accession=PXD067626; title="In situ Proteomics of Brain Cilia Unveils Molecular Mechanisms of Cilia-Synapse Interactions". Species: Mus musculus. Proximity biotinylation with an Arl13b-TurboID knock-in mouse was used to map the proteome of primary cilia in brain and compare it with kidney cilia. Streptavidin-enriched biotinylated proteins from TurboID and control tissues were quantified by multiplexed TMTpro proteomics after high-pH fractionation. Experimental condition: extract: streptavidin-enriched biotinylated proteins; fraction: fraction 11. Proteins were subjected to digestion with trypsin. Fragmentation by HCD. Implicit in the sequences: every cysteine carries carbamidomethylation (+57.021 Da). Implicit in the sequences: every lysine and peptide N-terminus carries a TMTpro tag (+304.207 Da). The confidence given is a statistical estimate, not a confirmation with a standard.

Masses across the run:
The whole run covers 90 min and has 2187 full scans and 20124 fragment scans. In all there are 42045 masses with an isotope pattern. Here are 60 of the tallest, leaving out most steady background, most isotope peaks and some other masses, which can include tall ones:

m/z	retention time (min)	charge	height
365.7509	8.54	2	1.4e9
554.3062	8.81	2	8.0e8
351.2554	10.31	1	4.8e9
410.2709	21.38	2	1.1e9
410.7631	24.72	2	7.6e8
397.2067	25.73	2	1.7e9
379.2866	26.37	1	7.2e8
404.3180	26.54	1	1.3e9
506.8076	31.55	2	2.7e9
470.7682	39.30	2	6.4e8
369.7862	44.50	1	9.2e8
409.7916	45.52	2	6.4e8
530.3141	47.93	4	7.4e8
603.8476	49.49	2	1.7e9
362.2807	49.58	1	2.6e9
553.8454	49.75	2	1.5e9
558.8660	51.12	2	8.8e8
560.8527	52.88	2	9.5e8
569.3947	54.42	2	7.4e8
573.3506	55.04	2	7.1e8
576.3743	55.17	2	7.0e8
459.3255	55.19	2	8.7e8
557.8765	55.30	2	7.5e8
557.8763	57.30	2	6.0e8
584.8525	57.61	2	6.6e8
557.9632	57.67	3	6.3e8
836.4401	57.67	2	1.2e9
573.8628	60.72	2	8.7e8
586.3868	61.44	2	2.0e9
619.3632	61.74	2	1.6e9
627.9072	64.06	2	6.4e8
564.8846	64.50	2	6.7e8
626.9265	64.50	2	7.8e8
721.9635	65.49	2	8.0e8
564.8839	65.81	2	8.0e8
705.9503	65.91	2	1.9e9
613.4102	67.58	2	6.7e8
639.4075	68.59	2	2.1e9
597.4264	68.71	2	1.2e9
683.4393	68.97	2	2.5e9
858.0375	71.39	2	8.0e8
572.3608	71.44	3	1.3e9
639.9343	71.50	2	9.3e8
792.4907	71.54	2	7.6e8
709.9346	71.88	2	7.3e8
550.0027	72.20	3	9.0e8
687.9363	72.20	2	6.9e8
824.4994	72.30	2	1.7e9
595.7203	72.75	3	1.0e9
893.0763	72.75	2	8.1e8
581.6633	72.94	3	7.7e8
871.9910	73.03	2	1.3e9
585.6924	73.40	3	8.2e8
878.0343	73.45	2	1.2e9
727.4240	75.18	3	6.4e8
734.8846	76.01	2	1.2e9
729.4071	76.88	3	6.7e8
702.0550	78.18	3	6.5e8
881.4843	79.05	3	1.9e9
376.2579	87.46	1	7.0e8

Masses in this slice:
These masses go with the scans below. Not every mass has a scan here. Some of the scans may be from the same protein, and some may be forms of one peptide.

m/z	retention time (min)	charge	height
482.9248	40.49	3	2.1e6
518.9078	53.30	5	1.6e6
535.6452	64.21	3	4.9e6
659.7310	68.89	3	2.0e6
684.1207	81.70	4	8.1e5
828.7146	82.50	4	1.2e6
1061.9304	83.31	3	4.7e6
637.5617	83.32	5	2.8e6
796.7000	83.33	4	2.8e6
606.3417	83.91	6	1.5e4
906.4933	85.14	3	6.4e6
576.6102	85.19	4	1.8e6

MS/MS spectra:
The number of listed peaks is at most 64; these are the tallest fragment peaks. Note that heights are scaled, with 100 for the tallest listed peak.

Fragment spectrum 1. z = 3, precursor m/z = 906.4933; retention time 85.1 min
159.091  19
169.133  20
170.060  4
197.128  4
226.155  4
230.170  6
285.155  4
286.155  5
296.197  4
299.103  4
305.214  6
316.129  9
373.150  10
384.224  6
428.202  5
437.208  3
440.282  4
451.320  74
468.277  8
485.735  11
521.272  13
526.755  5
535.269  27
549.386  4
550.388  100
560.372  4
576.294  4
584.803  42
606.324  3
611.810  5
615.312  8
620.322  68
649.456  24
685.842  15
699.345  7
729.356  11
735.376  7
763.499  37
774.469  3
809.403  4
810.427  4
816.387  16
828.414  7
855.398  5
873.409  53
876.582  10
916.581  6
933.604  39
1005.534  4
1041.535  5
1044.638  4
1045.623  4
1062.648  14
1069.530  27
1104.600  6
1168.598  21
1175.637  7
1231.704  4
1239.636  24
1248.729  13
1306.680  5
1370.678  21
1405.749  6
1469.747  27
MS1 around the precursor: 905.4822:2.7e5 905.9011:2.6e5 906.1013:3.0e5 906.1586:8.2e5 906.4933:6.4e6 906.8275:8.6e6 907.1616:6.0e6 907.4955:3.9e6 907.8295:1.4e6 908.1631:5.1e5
Peak annotations: 451.32 y1 +K; 550.39 y2 +V; 649.46 y3 +V; 763.50 y4 +N; 876.58 y5 +L; 933.60 y6 +G; 1062.65 y7 +E; 1248.73 y8 +W; 468.28 b1 +Y; 615.31 b2 +M(ox); 729.36 b3 +N; 816.39 b4 +S; 873.41 b5 +G; 1069.53 b7 +PV; 1168.60 b8 +V; 1239.64 b9 +A; 1370.68 b10 +M; 1469.75 b11 +V; 916.58 y6-NH3; 1044.64 y7-H2O; 1045.62 y7-NH3; 1231.70 y8-NH3; 855.40 b5-H2O; 1005.53 b7-CH4SO; 1104.60 b8-CH4SO; 1175.64 b9-CH4SO; 1306.68 b10-CH4SO; 1405.75 b11-CH4SO; 440.28 a1; 1041.54 a7; 169.13 internal PV-CO; 197.13 internal PV; 285.16 internal GLN; 286.16 internal VW; 296.20 internal PVV; 316.13 internal WE; 373.15 internal WEG; 384.22 internal GLNV; 159.09 immonium W; 305.21 cleaved tag
Interpretation: YM(ox)NSGPVVAMVWEGLNVVK
Assignment confidence: very high

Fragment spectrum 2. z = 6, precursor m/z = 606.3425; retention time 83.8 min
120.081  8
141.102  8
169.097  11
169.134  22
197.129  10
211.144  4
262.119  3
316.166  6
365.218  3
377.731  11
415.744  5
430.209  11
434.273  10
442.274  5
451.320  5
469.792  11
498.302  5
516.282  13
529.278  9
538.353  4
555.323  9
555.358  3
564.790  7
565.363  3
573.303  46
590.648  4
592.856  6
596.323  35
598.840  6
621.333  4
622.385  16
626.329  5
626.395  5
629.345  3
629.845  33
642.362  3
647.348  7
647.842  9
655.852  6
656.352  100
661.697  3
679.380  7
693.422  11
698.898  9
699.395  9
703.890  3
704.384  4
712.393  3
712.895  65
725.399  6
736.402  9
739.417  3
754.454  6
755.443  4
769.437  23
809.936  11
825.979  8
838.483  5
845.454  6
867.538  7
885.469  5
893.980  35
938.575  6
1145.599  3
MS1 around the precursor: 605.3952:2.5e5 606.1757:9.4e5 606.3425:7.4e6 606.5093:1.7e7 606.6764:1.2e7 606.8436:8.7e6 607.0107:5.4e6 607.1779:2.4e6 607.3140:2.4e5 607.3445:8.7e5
Peak annotations: 451.32 y1 +K; 565.36 y2 +N; 622.39 y3 +G; 693.42 y4 +A; 415.74 y5 2+ +H; 516.28 y8 2+ +GGS; 1145.60 y9 +N; 573.30 y9 2+; 629.85 y10 2+ +I; 679.38 y11 2+ +V; 736.40 y12 2+ +N; 809.94 y13 2+ +F; 845.45 y14 2+ +A; 893.98 y15 2+ +P; 596.32 y15 3+; 629.35 y16 3+ +V; 661.70 y17 3+ +P; 699.40 y18 3+ +L; 442.27 b1 +H; 555.36 b2 +I; 626.40 b3 +A; 754.45 b4 +Q; 377.73 b4 2+; 867.54 b5 +L; 434.27 b5 2+; 938.58 b6 +A; 469.79 b6 2+; 498.30 b7 2+ +G; 555.32 b8 2+ +N; 598.84 b9 2+ +S; 656.35 b10 2+ +D; 712.90 b11 2+ +L; 769.44 b12 2+ +I; 825.98 b13 2+ +L; 564.79 y9-NH3 2+; 621.33 y10-NH3 2+; 885.47 y15-NH3 2+; 647.35 b10-H2O 2+; 647.84 b10-NH3 2+; 703.89 b11-H2O 2+; 704.38 b11-NH3 2+; 141.10 internal PA-CO; 169.10 internal PA; 169.13 internal PV-CO; 197.13 internal PV; 211.14 internal LP; 262.12 internal FN; 316.17 internal PAF; 365.22 internal PVPA; 430.21 internal PAFN; 529.28 internal PAFNV; 626.33 internal PVPAFN; 642.36 internal PAFNVI; 120.08 immonium F
Interpretation: HIAQLAGNSDLILPVPAFNVINGGSHAGNK
Assignment confidence: very high

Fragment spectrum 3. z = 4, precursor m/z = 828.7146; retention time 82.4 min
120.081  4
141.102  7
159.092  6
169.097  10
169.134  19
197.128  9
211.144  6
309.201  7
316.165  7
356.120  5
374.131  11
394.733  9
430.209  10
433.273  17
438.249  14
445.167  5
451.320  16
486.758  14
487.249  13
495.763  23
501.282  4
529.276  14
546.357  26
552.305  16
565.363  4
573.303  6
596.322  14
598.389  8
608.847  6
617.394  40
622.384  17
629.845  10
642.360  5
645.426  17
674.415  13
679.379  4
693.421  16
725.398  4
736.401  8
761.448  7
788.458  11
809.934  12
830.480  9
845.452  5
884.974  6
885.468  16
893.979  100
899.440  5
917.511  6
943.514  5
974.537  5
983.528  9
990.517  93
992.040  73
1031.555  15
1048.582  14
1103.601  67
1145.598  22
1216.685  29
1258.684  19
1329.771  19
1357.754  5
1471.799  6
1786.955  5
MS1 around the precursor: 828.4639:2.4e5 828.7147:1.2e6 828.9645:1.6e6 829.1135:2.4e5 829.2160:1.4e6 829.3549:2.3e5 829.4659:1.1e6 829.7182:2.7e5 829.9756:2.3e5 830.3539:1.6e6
Compared with scan 2, the neutral mass is about 321.18 Da lighter. Shared peaks include scan 2's y9 2+, y10 2+, y11 2+, y12 2+, y13 2+, y14 2+, y15 2+ and y15 3+. Moved by the same mass: scan 2's b4 to 433.27 (b1 here), b5 to 546.36 (b2 here), b6 to 617.39 (b3 here).
Peak annotations: 451.32 y1 +K; 565.36 y2 +N; 622.38 y3 +G; 693.42 y4 +A; 830.48 y5 +H; 917.51 y6 +S; 974.54 y7 +G; 1031.56 y8 +G; 1145.60 y9 +N; 573.30 y9 2+; 1258.68 y10 +I; 629.85 y10 2+; 1357.75 y11 +V; 679.38 y11 2+; 1471.80 y12 +N; 736.40 y12 2+; 809.93 y13 2+ +F; 845.45 y14 2+ +A; 1786.96 y15 +P; 893.98 y15 2+; 596.32 y15 3+; 943.51 y16 2+ +V; 992.04 y17 2+ +P; 1048.58 y18 2+ +L; 433.27 b1 +Q; 546.36 b2 +L; 617.39 b3 +A; 674.42 b4 +G; 788.46 b5 +N; 990.52 b7 +SD; 1103.60 b8 +L; 1216.69 b9 +I; 1329.77 b10 +L; 884.97 y15-H2O 2+; 885.47 y15-NH3 2+; 983.53 y17-NH3 2+; 141.10 internal PA-CO; 169.10 internal PA; 169.13 internal PV-CO; 197.13 internal PV; 211.14 internal LP; 316.17 internal PAF; 374.13 internal GNSD; 430.21 internal PAFN; 529.28 internal PAFNV; 642.36 internal PAFNVI; 120.08 immonium F
Interpretation: QLAGNSDLILPVPAFNVINGGSHAGNK
Assignment confidence: very high

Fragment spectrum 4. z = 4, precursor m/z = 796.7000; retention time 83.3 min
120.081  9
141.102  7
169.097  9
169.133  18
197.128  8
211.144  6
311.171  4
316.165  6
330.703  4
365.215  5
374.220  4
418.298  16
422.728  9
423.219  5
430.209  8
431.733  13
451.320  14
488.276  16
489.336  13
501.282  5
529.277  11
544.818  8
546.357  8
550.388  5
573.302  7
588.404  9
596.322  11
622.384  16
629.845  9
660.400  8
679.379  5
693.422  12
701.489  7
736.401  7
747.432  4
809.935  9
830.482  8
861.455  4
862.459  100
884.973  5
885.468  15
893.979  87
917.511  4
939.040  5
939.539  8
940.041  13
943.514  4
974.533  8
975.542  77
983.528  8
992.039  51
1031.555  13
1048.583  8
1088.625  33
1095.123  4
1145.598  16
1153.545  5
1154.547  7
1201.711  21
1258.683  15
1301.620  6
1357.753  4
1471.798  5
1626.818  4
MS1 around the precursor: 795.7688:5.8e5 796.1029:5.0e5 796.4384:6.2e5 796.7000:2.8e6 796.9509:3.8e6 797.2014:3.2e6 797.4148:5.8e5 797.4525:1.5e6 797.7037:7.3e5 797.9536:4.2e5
Compared with scan 3, this peptide measures about 128.06 Da lighter. Recurring here: scan 3's y12, y12 2+, y13 2+, y15 2+, y15 3+, y16 2+, y17 2+ and y18 2+. Moved by the same mass: that scan's b2 to 418.30 (b1 here), b3 to 489.34 (b2 here), b4 to 546.36 (b3 here), b5 to 660.40 (b4 here), b7 to 862.46 (b6 here).
Peak annotations: 451.32 y1 +K; 622.38 y3 +GN; 693.42 y4 +A; 830.48 y5 +H; 917.51 y6 +S; 974.53 y7 +G; 1031.56 y8 +G; 1145.60 y9 +N; 573.30 y9 2+; 1258.68 y10 +I; 629.85 y10 2+; 1357.75 y11 +V; 679.38 y11 2+; 1471.80 y12 +N; 736.40 y12 2+; 809.94 y13 2+ +F; 893.98 y15 2+ +PA; 596.32 y15 3+; 943.51 y16 2+ +V; 992.04 y17 2+ +P; 1048.58 y18 2+ +L; 418.30 b1 +L; 489.34 b2 +A; 546.36 b3 +G; 660.40 b4 +N; 747.43 b5 +S; 862.46 b6 +D; 975.54 b7 +L; 1088.63 b8 +I; 1201.71 b9 +L; 884.97 y15-H2O 2+; 885.47 y15-NH3 2+; 983.53 y17-NH3 2+; 141.10 internal PA-CO; 169.10 internal PA; 169.13 internal PV-CO; 197.13 internal PV; 211.14 internal LP; 316.17 internal PAF; 365.22 internal PVPA; 430.21 internal PAFN; 529.28 internal PAFNV; 120.08 immonium F
Interpretation: LAGNSDLILPVPAFNVINGGSHAGNK
Assignment confidence: very high

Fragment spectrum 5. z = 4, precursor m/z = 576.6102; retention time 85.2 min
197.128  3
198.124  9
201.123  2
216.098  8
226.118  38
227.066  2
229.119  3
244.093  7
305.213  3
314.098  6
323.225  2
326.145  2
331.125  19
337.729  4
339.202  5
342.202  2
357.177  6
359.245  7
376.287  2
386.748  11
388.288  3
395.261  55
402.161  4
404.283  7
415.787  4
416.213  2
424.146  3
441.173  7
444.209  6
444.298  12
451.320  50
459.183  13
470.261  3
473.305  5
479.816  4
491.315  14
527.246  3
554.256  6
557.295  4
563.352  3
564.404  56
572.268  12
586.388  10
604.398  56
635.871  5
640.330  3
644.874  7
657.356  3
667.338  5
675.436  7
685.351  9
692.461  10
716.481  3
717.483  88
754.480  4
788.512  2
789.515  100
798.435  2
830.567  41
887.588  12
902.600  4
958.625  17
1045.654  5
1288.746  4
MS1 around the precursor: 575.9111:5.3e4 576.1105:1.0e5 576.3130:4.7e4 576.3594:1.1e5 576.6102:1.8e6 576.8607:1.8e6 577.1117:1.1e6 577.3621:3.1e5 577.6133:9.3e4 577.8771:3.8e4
Peak annotations: 451.32 y1 +K; 564.40 y2 +L; 692.46 y3 +Q; 789.52 y4 +P; 395.26 y4 2+; 902.60 y5 +I; 404.28 b1 +V; 491.32 b2 +S; 604.40 b3 +I; 717.48 b4 +L; 830.57 b5 +I; 887.59 b6 +G; 958.63 b7 +A; 1045.65 b8 +S; 1288.75 b10 +QD; 675.44 y3-NH3; 386.75 y4-NH3 2+; 473.31 b2-H2O; 586.39 b3-H2O; 376.29 a1; 198.12 internal PQ-CO; 201.12 internal SI; 216.10 internal SQ; 226.12 internal PQ; 229.12 internal DL; 244.09 internal QD; 331.13 internal SQD; 339.20 internal IPQ; 342.20 internal DLI; 357.18 internal QDL; 402.16 internal ASQD; 444.21 internal SQDL; 470.26 internal QDLI; 305.21 cleaved tag
Interpretation: VSILIGASQDLIPQLK
Assignment confidence: very high

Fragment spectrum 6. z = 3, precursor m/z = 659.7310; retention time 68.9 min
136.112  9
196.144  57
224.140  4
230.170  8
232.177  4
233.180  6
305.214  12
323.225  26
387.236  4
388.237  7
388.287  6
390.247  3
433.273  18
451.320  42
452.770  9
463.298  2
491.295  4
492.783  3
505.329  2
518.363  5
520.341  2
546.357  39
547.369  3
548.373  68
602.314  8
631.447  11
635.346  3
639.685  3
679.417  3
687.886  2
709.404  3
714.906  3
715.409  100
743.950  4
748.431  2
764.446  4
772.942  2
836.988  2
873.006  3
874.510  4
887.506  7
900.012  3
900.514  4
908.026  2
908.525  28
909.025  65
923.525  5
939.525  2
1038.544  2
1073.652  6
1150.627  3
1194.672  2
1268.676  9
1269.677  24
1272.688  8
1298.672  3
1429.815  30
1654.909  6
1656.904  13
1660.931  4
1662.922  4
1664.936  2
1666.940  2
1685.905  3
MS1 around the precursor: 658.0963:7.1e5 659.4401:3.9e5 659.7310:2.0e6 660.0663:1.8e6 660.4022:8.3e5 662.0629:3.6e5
Peak annotations: 451.32 y1 +K; 548.37 y2 +P; 764.45 y4 +TD; 1073.65 y7 +PLV; 743.95 y11 2+; 491.30 b1 +W; 635.35 b3 +SG; 748.43 b4 +I; 452.77 b5 2+ +R; 1429.82 b10; 715.41 b10 2+; 887.51 b5-NH3; 492.78 b6-NH3 2+; 463.30 a1; 305.21 cleaved tag
Interpretation: WSGIRPLVTDPK
Assignment confidence: very high

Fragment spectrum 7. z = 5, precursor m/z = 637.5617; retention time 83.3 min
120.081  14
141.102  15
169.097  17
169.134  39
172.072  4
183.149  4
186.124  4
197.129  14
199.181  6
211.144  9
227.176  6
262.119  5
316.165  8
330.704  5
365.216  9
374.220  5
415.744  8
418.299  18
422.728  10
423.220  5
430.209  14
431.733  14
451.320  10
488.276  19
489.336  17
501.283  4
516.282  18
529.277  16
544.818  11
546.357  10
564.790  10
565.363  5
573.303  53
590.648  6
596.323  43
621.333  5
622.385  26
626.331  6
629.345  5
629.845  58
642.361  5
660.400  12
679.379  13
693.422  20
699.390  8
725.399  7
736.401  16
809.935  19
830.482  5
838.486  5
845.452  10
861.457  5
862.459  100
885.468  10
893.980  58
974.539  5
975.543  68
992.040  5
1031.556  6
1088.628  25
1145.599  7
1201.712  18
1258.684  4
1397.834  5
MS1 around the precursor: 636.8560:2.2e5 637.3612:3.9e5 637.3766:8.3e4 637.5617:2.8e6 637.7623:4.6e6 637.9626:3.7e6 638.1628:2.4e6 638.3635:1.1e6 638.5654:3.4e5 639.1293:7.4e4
The same neutral mass as scan 4, at another charge and at about the same time. The peaks in common include that scan's y10, y10 2+, y11 2+, y12 2+, y13 2+, y15 2+, y15 3+ and y17 2+.
Peak annotations: 451.32 y1 +K; 565.36 y2 +N; 622.39 y3 +G; 693.42 y4 +A; 830.48 y5 +H; 415.74 y5 2+; 974.54 y7 +GS; 1031.56 y8 +G; 516.28 y8 2+; 1145.60 y9 +N; 573.30 y9 2+; 1258.68 y10 +I; 629.85 y10 2+; 679.38 y11 2+ +V; 736.40 y12 2+ +N; 809.94 y13 2+ +F; 845.45 y14 2+ +A; 893.98 y15 2+ +P; 596.32 y15 3+; 629.35 y16 3+ +V; 992.04 y17 2+ +P; 699.39 y18 3+ +L; 418.30 b1 +L; 489.34 b2 +A; 546.36 b3 +G; 660.40 b4 +N; 862.46 b6 +SD; 975.54 b7 +L; 1088.63 b8 +I; 1201.71 b9 +L; 1397.83 b11 +PV; 564.79 y9-NH3 2+; 621.33 y10-NH3 2+; 885.47 y15-NH3 2+; 141.10 internal PA-CO; 169.10 internal PA; 169.13 internal PV-CO; 172.07 internal GN; 183.15 internal LP-CO; 197.13 internal PV; 199.18 internal LI-CO; 211.14 internal LP; 227.18 internal LI; 262.12 internal FN; 316.17 internal PAF; 365.22 internal PVPA; 430.21 internal PAFN; 529.28 internal PAFNV; 626.33 internal PVPAFN; 642.36 internal PAFNVI; 120.08 immonium F
Interpretation: LAGNSDLILPVPAFNVINGGSHAGNK
Assignment confidence: very high

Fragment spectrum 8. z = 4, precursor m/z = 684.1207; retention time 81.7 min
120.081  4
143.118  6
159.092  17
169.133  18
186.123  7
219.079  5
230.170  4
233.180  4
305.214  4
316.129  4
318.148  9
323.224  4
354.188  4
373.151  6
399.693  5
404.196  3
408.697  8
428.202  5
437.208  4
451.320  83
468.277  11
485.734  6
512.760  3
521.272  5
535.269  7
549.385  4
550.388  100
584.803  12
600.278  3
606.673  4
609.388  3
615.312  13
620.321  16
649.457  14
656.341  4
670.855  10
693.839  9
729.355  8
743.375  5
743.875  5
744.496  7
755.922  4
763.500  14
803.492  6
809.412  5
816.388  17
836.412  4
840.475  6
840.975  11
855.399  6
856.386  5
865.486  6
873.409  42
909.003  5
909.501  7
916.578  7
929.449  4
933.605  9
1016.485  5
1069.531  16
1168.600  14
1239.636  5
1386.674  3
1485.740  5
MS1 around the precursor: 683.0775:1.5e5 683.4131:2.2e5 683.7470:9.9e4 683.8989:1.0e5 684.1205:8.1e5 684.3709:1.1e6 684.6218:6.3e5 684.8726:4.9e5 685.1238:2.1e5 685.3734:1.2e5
Against scan 1, this peptide measures about 16.00 Da heavier. Shared peaks include that scan's b7, b8, b9, y1, y2, y3, y4 and y6. Shifted by that mass: that scan's b10 to 1386.67, b11 to 1485.74.
Peak annotations: 451.32 y1 +K; 550.39 y2 +V; 649.46 y3 +V; 763.50 y4 +N; 933.61 y6 +GL; 468.28 b1 +Y; 615.31 b2 +M(ox); 729.36 b3 +N; 816.39 b4 +S; 873.41 b5 +G; 1069.53 b7 +PV; 1168.60 b8 +V; 1239.64 b9 +A; 1386.67 b10 +M(ox); 1485.74 b11 +V; 916.58 y6-NH3; 809.41 b5-CH4SO; 855.40 b5-H2O; 856.39 b5-NH3; 219.08 internal AM(ox); 316.13 internal WE; 318.15 internal VAM(ox); 373.15 internal WEG; 159.09 immonium W; 305.21 cleaved tag
Interpretation: YM(ox)NSGPVVAM(ox)VWEGLNVVK
Assignment confidence: very high

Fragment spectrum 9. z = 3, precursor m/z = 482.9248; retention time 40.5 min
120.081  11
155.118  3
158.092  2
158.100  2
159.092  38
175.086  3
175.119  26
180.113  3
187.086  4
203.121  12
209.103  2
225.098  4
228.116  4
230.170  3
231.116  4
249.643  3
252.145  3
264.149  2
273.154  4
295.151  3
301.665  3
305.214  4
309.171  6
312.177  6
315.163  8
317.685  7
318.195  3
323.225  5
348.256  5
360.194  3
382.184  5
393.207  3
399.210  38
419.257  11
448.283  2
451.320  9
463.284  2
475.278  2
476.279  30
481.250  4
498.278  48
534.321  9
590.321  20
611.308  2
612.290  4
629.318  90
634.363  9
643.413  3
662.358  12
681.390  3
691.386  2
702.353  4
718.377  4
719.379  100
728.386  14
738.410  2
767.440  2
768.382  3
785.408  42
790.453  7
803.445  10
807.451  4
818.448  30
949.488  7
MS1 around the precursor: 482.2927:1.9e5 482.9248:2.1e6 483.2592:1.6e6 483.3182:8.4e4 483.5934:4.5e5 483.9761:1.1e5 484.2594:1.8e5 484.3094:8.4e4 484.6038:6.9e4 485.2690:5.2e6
Peak annotations: 175.12 y1 +R; 312.18 y2 +H; 399.21 y3 +S; 498.28 y4 +V; 249.64 y4 2+; 629.32 y5 +M; 315.16 y5 2+; 728.39 y6 +V; 785.41 y7 +G; 393.21 y7 2+; 419.26 b1 +N; 476.28 b2 +G; 662.36 b3 +W; 719.38 b4 +G; 818.45 b5 +V; 949.49 b6 +M; 158.09 y1-NH3; 295.15 y2-NH3; 382.18 y3-NH3; 481.25 y4-NH3; 611.31 y5-H2O; 612.29 y5-NH3; 768.38 y7-NH3; 702.35 b4-NH3; 448.28 a2; 634.36 a3; 691.39 a4; 790.45 a5; 203.12 internal VM-CO; 225.10 internal SH; 231.12 internal VM; 159.09 immonium W; 305.21 cleaved tag
Interpretation: NGWGVMVSHR
Assignment confidence: very high

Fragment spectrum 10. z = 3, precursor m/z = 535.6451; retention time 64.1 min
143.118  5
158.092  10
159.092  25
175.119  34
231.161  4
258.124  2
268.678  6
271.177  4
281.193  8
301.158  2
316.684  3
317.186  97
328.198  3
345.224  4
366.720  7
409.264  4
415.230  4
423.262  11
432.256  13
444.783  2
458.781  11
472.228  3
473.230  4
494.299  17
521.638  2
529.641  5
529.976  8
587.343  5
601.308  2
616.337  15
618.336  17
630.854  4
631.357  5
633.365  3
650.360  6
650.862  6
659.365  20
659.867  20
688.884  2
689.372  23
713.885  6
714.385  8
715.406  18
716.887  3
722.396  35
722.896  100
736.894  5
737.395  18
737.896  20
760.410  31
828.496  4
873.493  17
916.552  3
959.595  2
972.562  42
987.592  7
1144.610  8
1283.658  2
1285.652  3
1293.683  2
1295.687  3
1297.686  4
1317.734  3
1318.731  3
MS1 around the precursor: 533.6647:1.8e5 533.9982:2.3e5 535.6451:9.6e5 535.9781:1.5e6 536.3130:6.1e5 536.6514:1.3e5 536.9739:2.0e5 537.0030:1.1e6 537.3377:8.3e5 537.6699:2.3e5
Peak annotations: 175.12 y1 +R; 345.22 y3 +GI; 432.26 y4 +S; 618.34 y5 +W; 689.37 y6 +A; 760.41 y7 +A; 873.49 y8 +L; 972.56 y9 +V; 1144.61 y11 +GD; 231.16 b1 2+ +R; 633.37 b3 +GD; 317.19 b3 2+; 366.72 b4 2+ +V; 423.26 b5 2+ +L; 916.55 b6 +A; 458.78 b6 2+; 987.59 b7 +A; 494.30 b7 2+; 587.34 b8 2+ +W; 630.85 b9 2+ +S; 1317.73 b10 +G; 659.37 b10 2+; 158.09 y1-NH3; 271.18 y2-NH3; 328.20 y3-NH3; 415.23 y4-NH3; 601.31 y5-NH3; 301.16 y5-NH3 2+; 616.34 b3-NH3; 715.41 b4-NH3; 828.50 b5-NH3; 650.36 b10-H2O 2+; 959.60 a7; 529.64 precursor-H2O 3+; 258.12 internal AW; 159.09 immonium W; 529.98 precursor-H2O 3+ isotope; 631.36 b9 2+ isotope; 650.86 b10-H2O 2+ isotope; 659.87 b10 2+ isotope; 1318.73 b10 isotope
Interpretation: RGDVLAAWSGIR
Assignment confidence: very high

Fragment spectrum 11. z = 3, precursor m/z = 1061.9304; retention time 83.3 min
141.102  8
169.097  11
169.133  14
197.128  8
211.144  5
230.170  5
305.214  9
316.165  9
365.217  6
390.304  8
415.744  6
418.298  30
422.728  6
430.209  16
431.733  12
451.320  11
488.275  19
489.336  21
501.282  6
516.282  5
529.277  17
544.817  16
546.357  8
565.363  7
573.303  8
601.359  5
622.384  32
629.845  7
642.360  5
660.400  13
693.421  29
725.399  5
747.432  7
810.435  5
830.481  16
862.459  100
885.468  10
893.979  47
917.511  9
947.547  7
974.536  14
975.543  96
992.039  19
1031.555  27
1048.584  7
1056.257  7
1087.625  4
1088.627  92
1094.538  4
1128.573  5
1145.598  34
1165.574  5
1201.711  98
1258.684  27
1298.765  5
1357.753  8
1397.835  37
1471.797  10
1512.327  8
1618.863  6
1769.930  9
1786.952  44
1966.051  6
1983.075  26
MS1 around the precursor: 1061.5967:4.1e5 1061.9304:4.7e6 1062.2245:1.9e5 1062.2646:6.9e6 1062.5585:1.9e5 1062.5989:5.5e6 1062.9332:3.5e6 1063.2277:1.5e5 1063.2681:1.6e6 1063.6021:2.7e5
Same neutral mass as scan 4, at another charge and at about the same time. Shared peaks include that scan's y9 2+, y10, y10 2+, y11, y12, y15 2+, y17 2+ and y18 2+.
Peak annotations: 451.32 y1 +K; 565.36 y2 +N; 622.38 y3 +G; 693.42 y4 +A; 830.48 y5 +H; 415.74 y5 2+; 917.51 y6 +S; 974.54 y7 +G; 1031.56 y8 +G; 516.28 y8 2+; 1145.60 y9 +N; 573.30 y9 2+; 1258.68 y10 +I; 629.85 y10 2+; 1357.75 y11 +V; 1471.80 y12 +N; 1618.86 y13 +F; 1786.95 y15 +PA; 893.98 y15 2+; 1983.08 y17 +PV; 992.04 y17 2+; 1048.58 y18 2+ +L; 418.30 b1 +L; 489.34 b2 +A; 546.36 b3 +G; 660.40 b4 +N; 747.43 b5 +S; 862.46 b6 +D; 975.54 b7 +L; 1088.63 b8 +I; 1201.71 b9 +L; 1298.77 b10 +P; 1397.84 b11 +V; 1128.57 y9-NH3; 1769.93 y15-NH3; 885.47 y15-NH3 2+; 1966.05 y17-NH3; 390.30 a1; 947.55 a7; 1056.26 precursor-NH3 3+; 141.10 internal PA-CO; 169.10 internal PA; 169.13 internal PV-CO; 197.13 internal PV; 211.14 internal LP; 316.17 internal PAF; 365.22 internal PVPA; 430.21 internal PAFN; 529.28 internal PAFNV; 642.36 internal PAFNVI; 305.21 cleaved tag
Interpretation: LAGNSDLILPVPAFNVINGGSHAGNK
Assignment confidence: very high

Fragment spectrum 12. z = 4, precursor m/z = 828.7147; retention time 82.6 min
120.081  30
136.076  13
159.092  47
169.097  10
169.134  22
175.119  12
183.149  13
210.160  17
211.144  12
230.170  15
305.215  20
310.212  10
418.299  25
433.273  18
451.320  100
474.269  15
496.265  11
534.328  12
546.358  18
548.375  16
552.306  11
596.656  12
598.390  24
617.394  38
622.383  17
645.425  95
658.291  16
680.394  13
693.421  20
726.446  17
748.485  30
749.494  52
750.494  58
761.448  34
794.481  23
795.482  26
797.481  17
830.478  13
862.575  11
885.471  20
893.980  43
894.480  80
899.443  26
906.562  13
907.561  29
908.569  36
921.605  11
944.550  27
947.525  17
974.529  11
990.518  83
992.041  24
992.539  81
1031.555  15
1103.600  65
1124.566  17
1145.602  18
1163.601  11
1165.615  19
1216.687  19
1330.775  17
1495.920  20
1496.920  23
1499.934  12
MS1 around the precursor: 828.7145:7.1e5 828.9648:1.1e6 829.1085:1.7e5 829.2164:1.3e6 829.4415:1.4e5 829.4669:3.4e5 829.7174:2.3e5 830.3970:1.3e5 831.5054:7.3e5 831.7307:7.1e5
Same precursor as scan 3 and at about the same time. The peaks in common include scan 3's y3, y4, y5, y7, y8, y9, y15 2+ and y17 2+.
Peak annotations: 451.32 y1 +K; 622.38 y3 +GN; 693.42 y4 +A; 830.48 y5 +H; 974.53 y7 +GS; 1031.56 y8 +G; 1145.60 y9 +N; 893.98 y15 2+; 992.04 y17 2+ +PV; 433.27 b1 +Q; 546.36 b2 +L; 617.39 b3 +A; 990.52 b7; 1103.60 b8 +L; 1216.69 b9 +I; 885.47 y15-NH3 2+; 310.21 internal LPV; 474.27 internal FNVI; 120.08 immonium F; 305.22 cleaved tag; 894.48 y15 2+ isotope
Interpretation: QLAGNSDLILPVPAFNVINGGSHAGNK
Assignment confidence: very high

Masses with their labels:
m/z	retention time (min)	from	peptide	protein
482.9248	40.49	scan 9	NGWGVMVSHR	Eno2 (or a close relative)
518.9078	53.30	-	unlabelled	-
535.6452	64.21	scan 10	RGDVLAAWSGIR	Gpd2
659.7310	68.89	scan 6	WSGIRPLVTDPK	Gpd2
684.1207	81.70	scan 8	YM(ox)NSGPVVAM(ox)VWEGLNVVK	Nme2
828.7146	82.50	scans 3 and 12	QLAGNSDLILPVPAFNVINGGSHAGNK	Eno2
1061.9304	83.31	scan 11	LAGNSDLILPVPAFNVINGGSHAGNK	Eno2
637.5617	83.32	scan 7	LAGNSDLILPVPAFNVINGGSHAGNK	Eno2
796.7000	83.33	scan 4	LAGNSDLILPVPAFNVINGGSHAGNK	Eno2
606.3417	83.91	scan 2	HIAQLAGNSDLILPVPAFNVINGGSHAGNK	Eno2
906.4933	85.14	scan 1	YM(ox)NSGPVVAMVWEGLNVVK	Nme2
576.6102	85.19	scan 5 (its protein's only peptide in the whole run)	VSILIGASQDLIPQLK	Comt (rests on one peptide)

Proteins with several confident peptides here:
- Scans 2, 3, 4, 7, 9, 11 and 12: 4 peptides of Gamma-enolase (Eno2, P17183). These scans cover residues 133-162 and 363-372 of its 434 residues. 1 of the peptides could also come from a close relative.
- Scans 6 and 10: 2 peptides of Glycerol-3-phosphate dehydrogenase, mitochondrial (Gpd2, Q64521). These scans cover residues 391-409 of its 727 residues.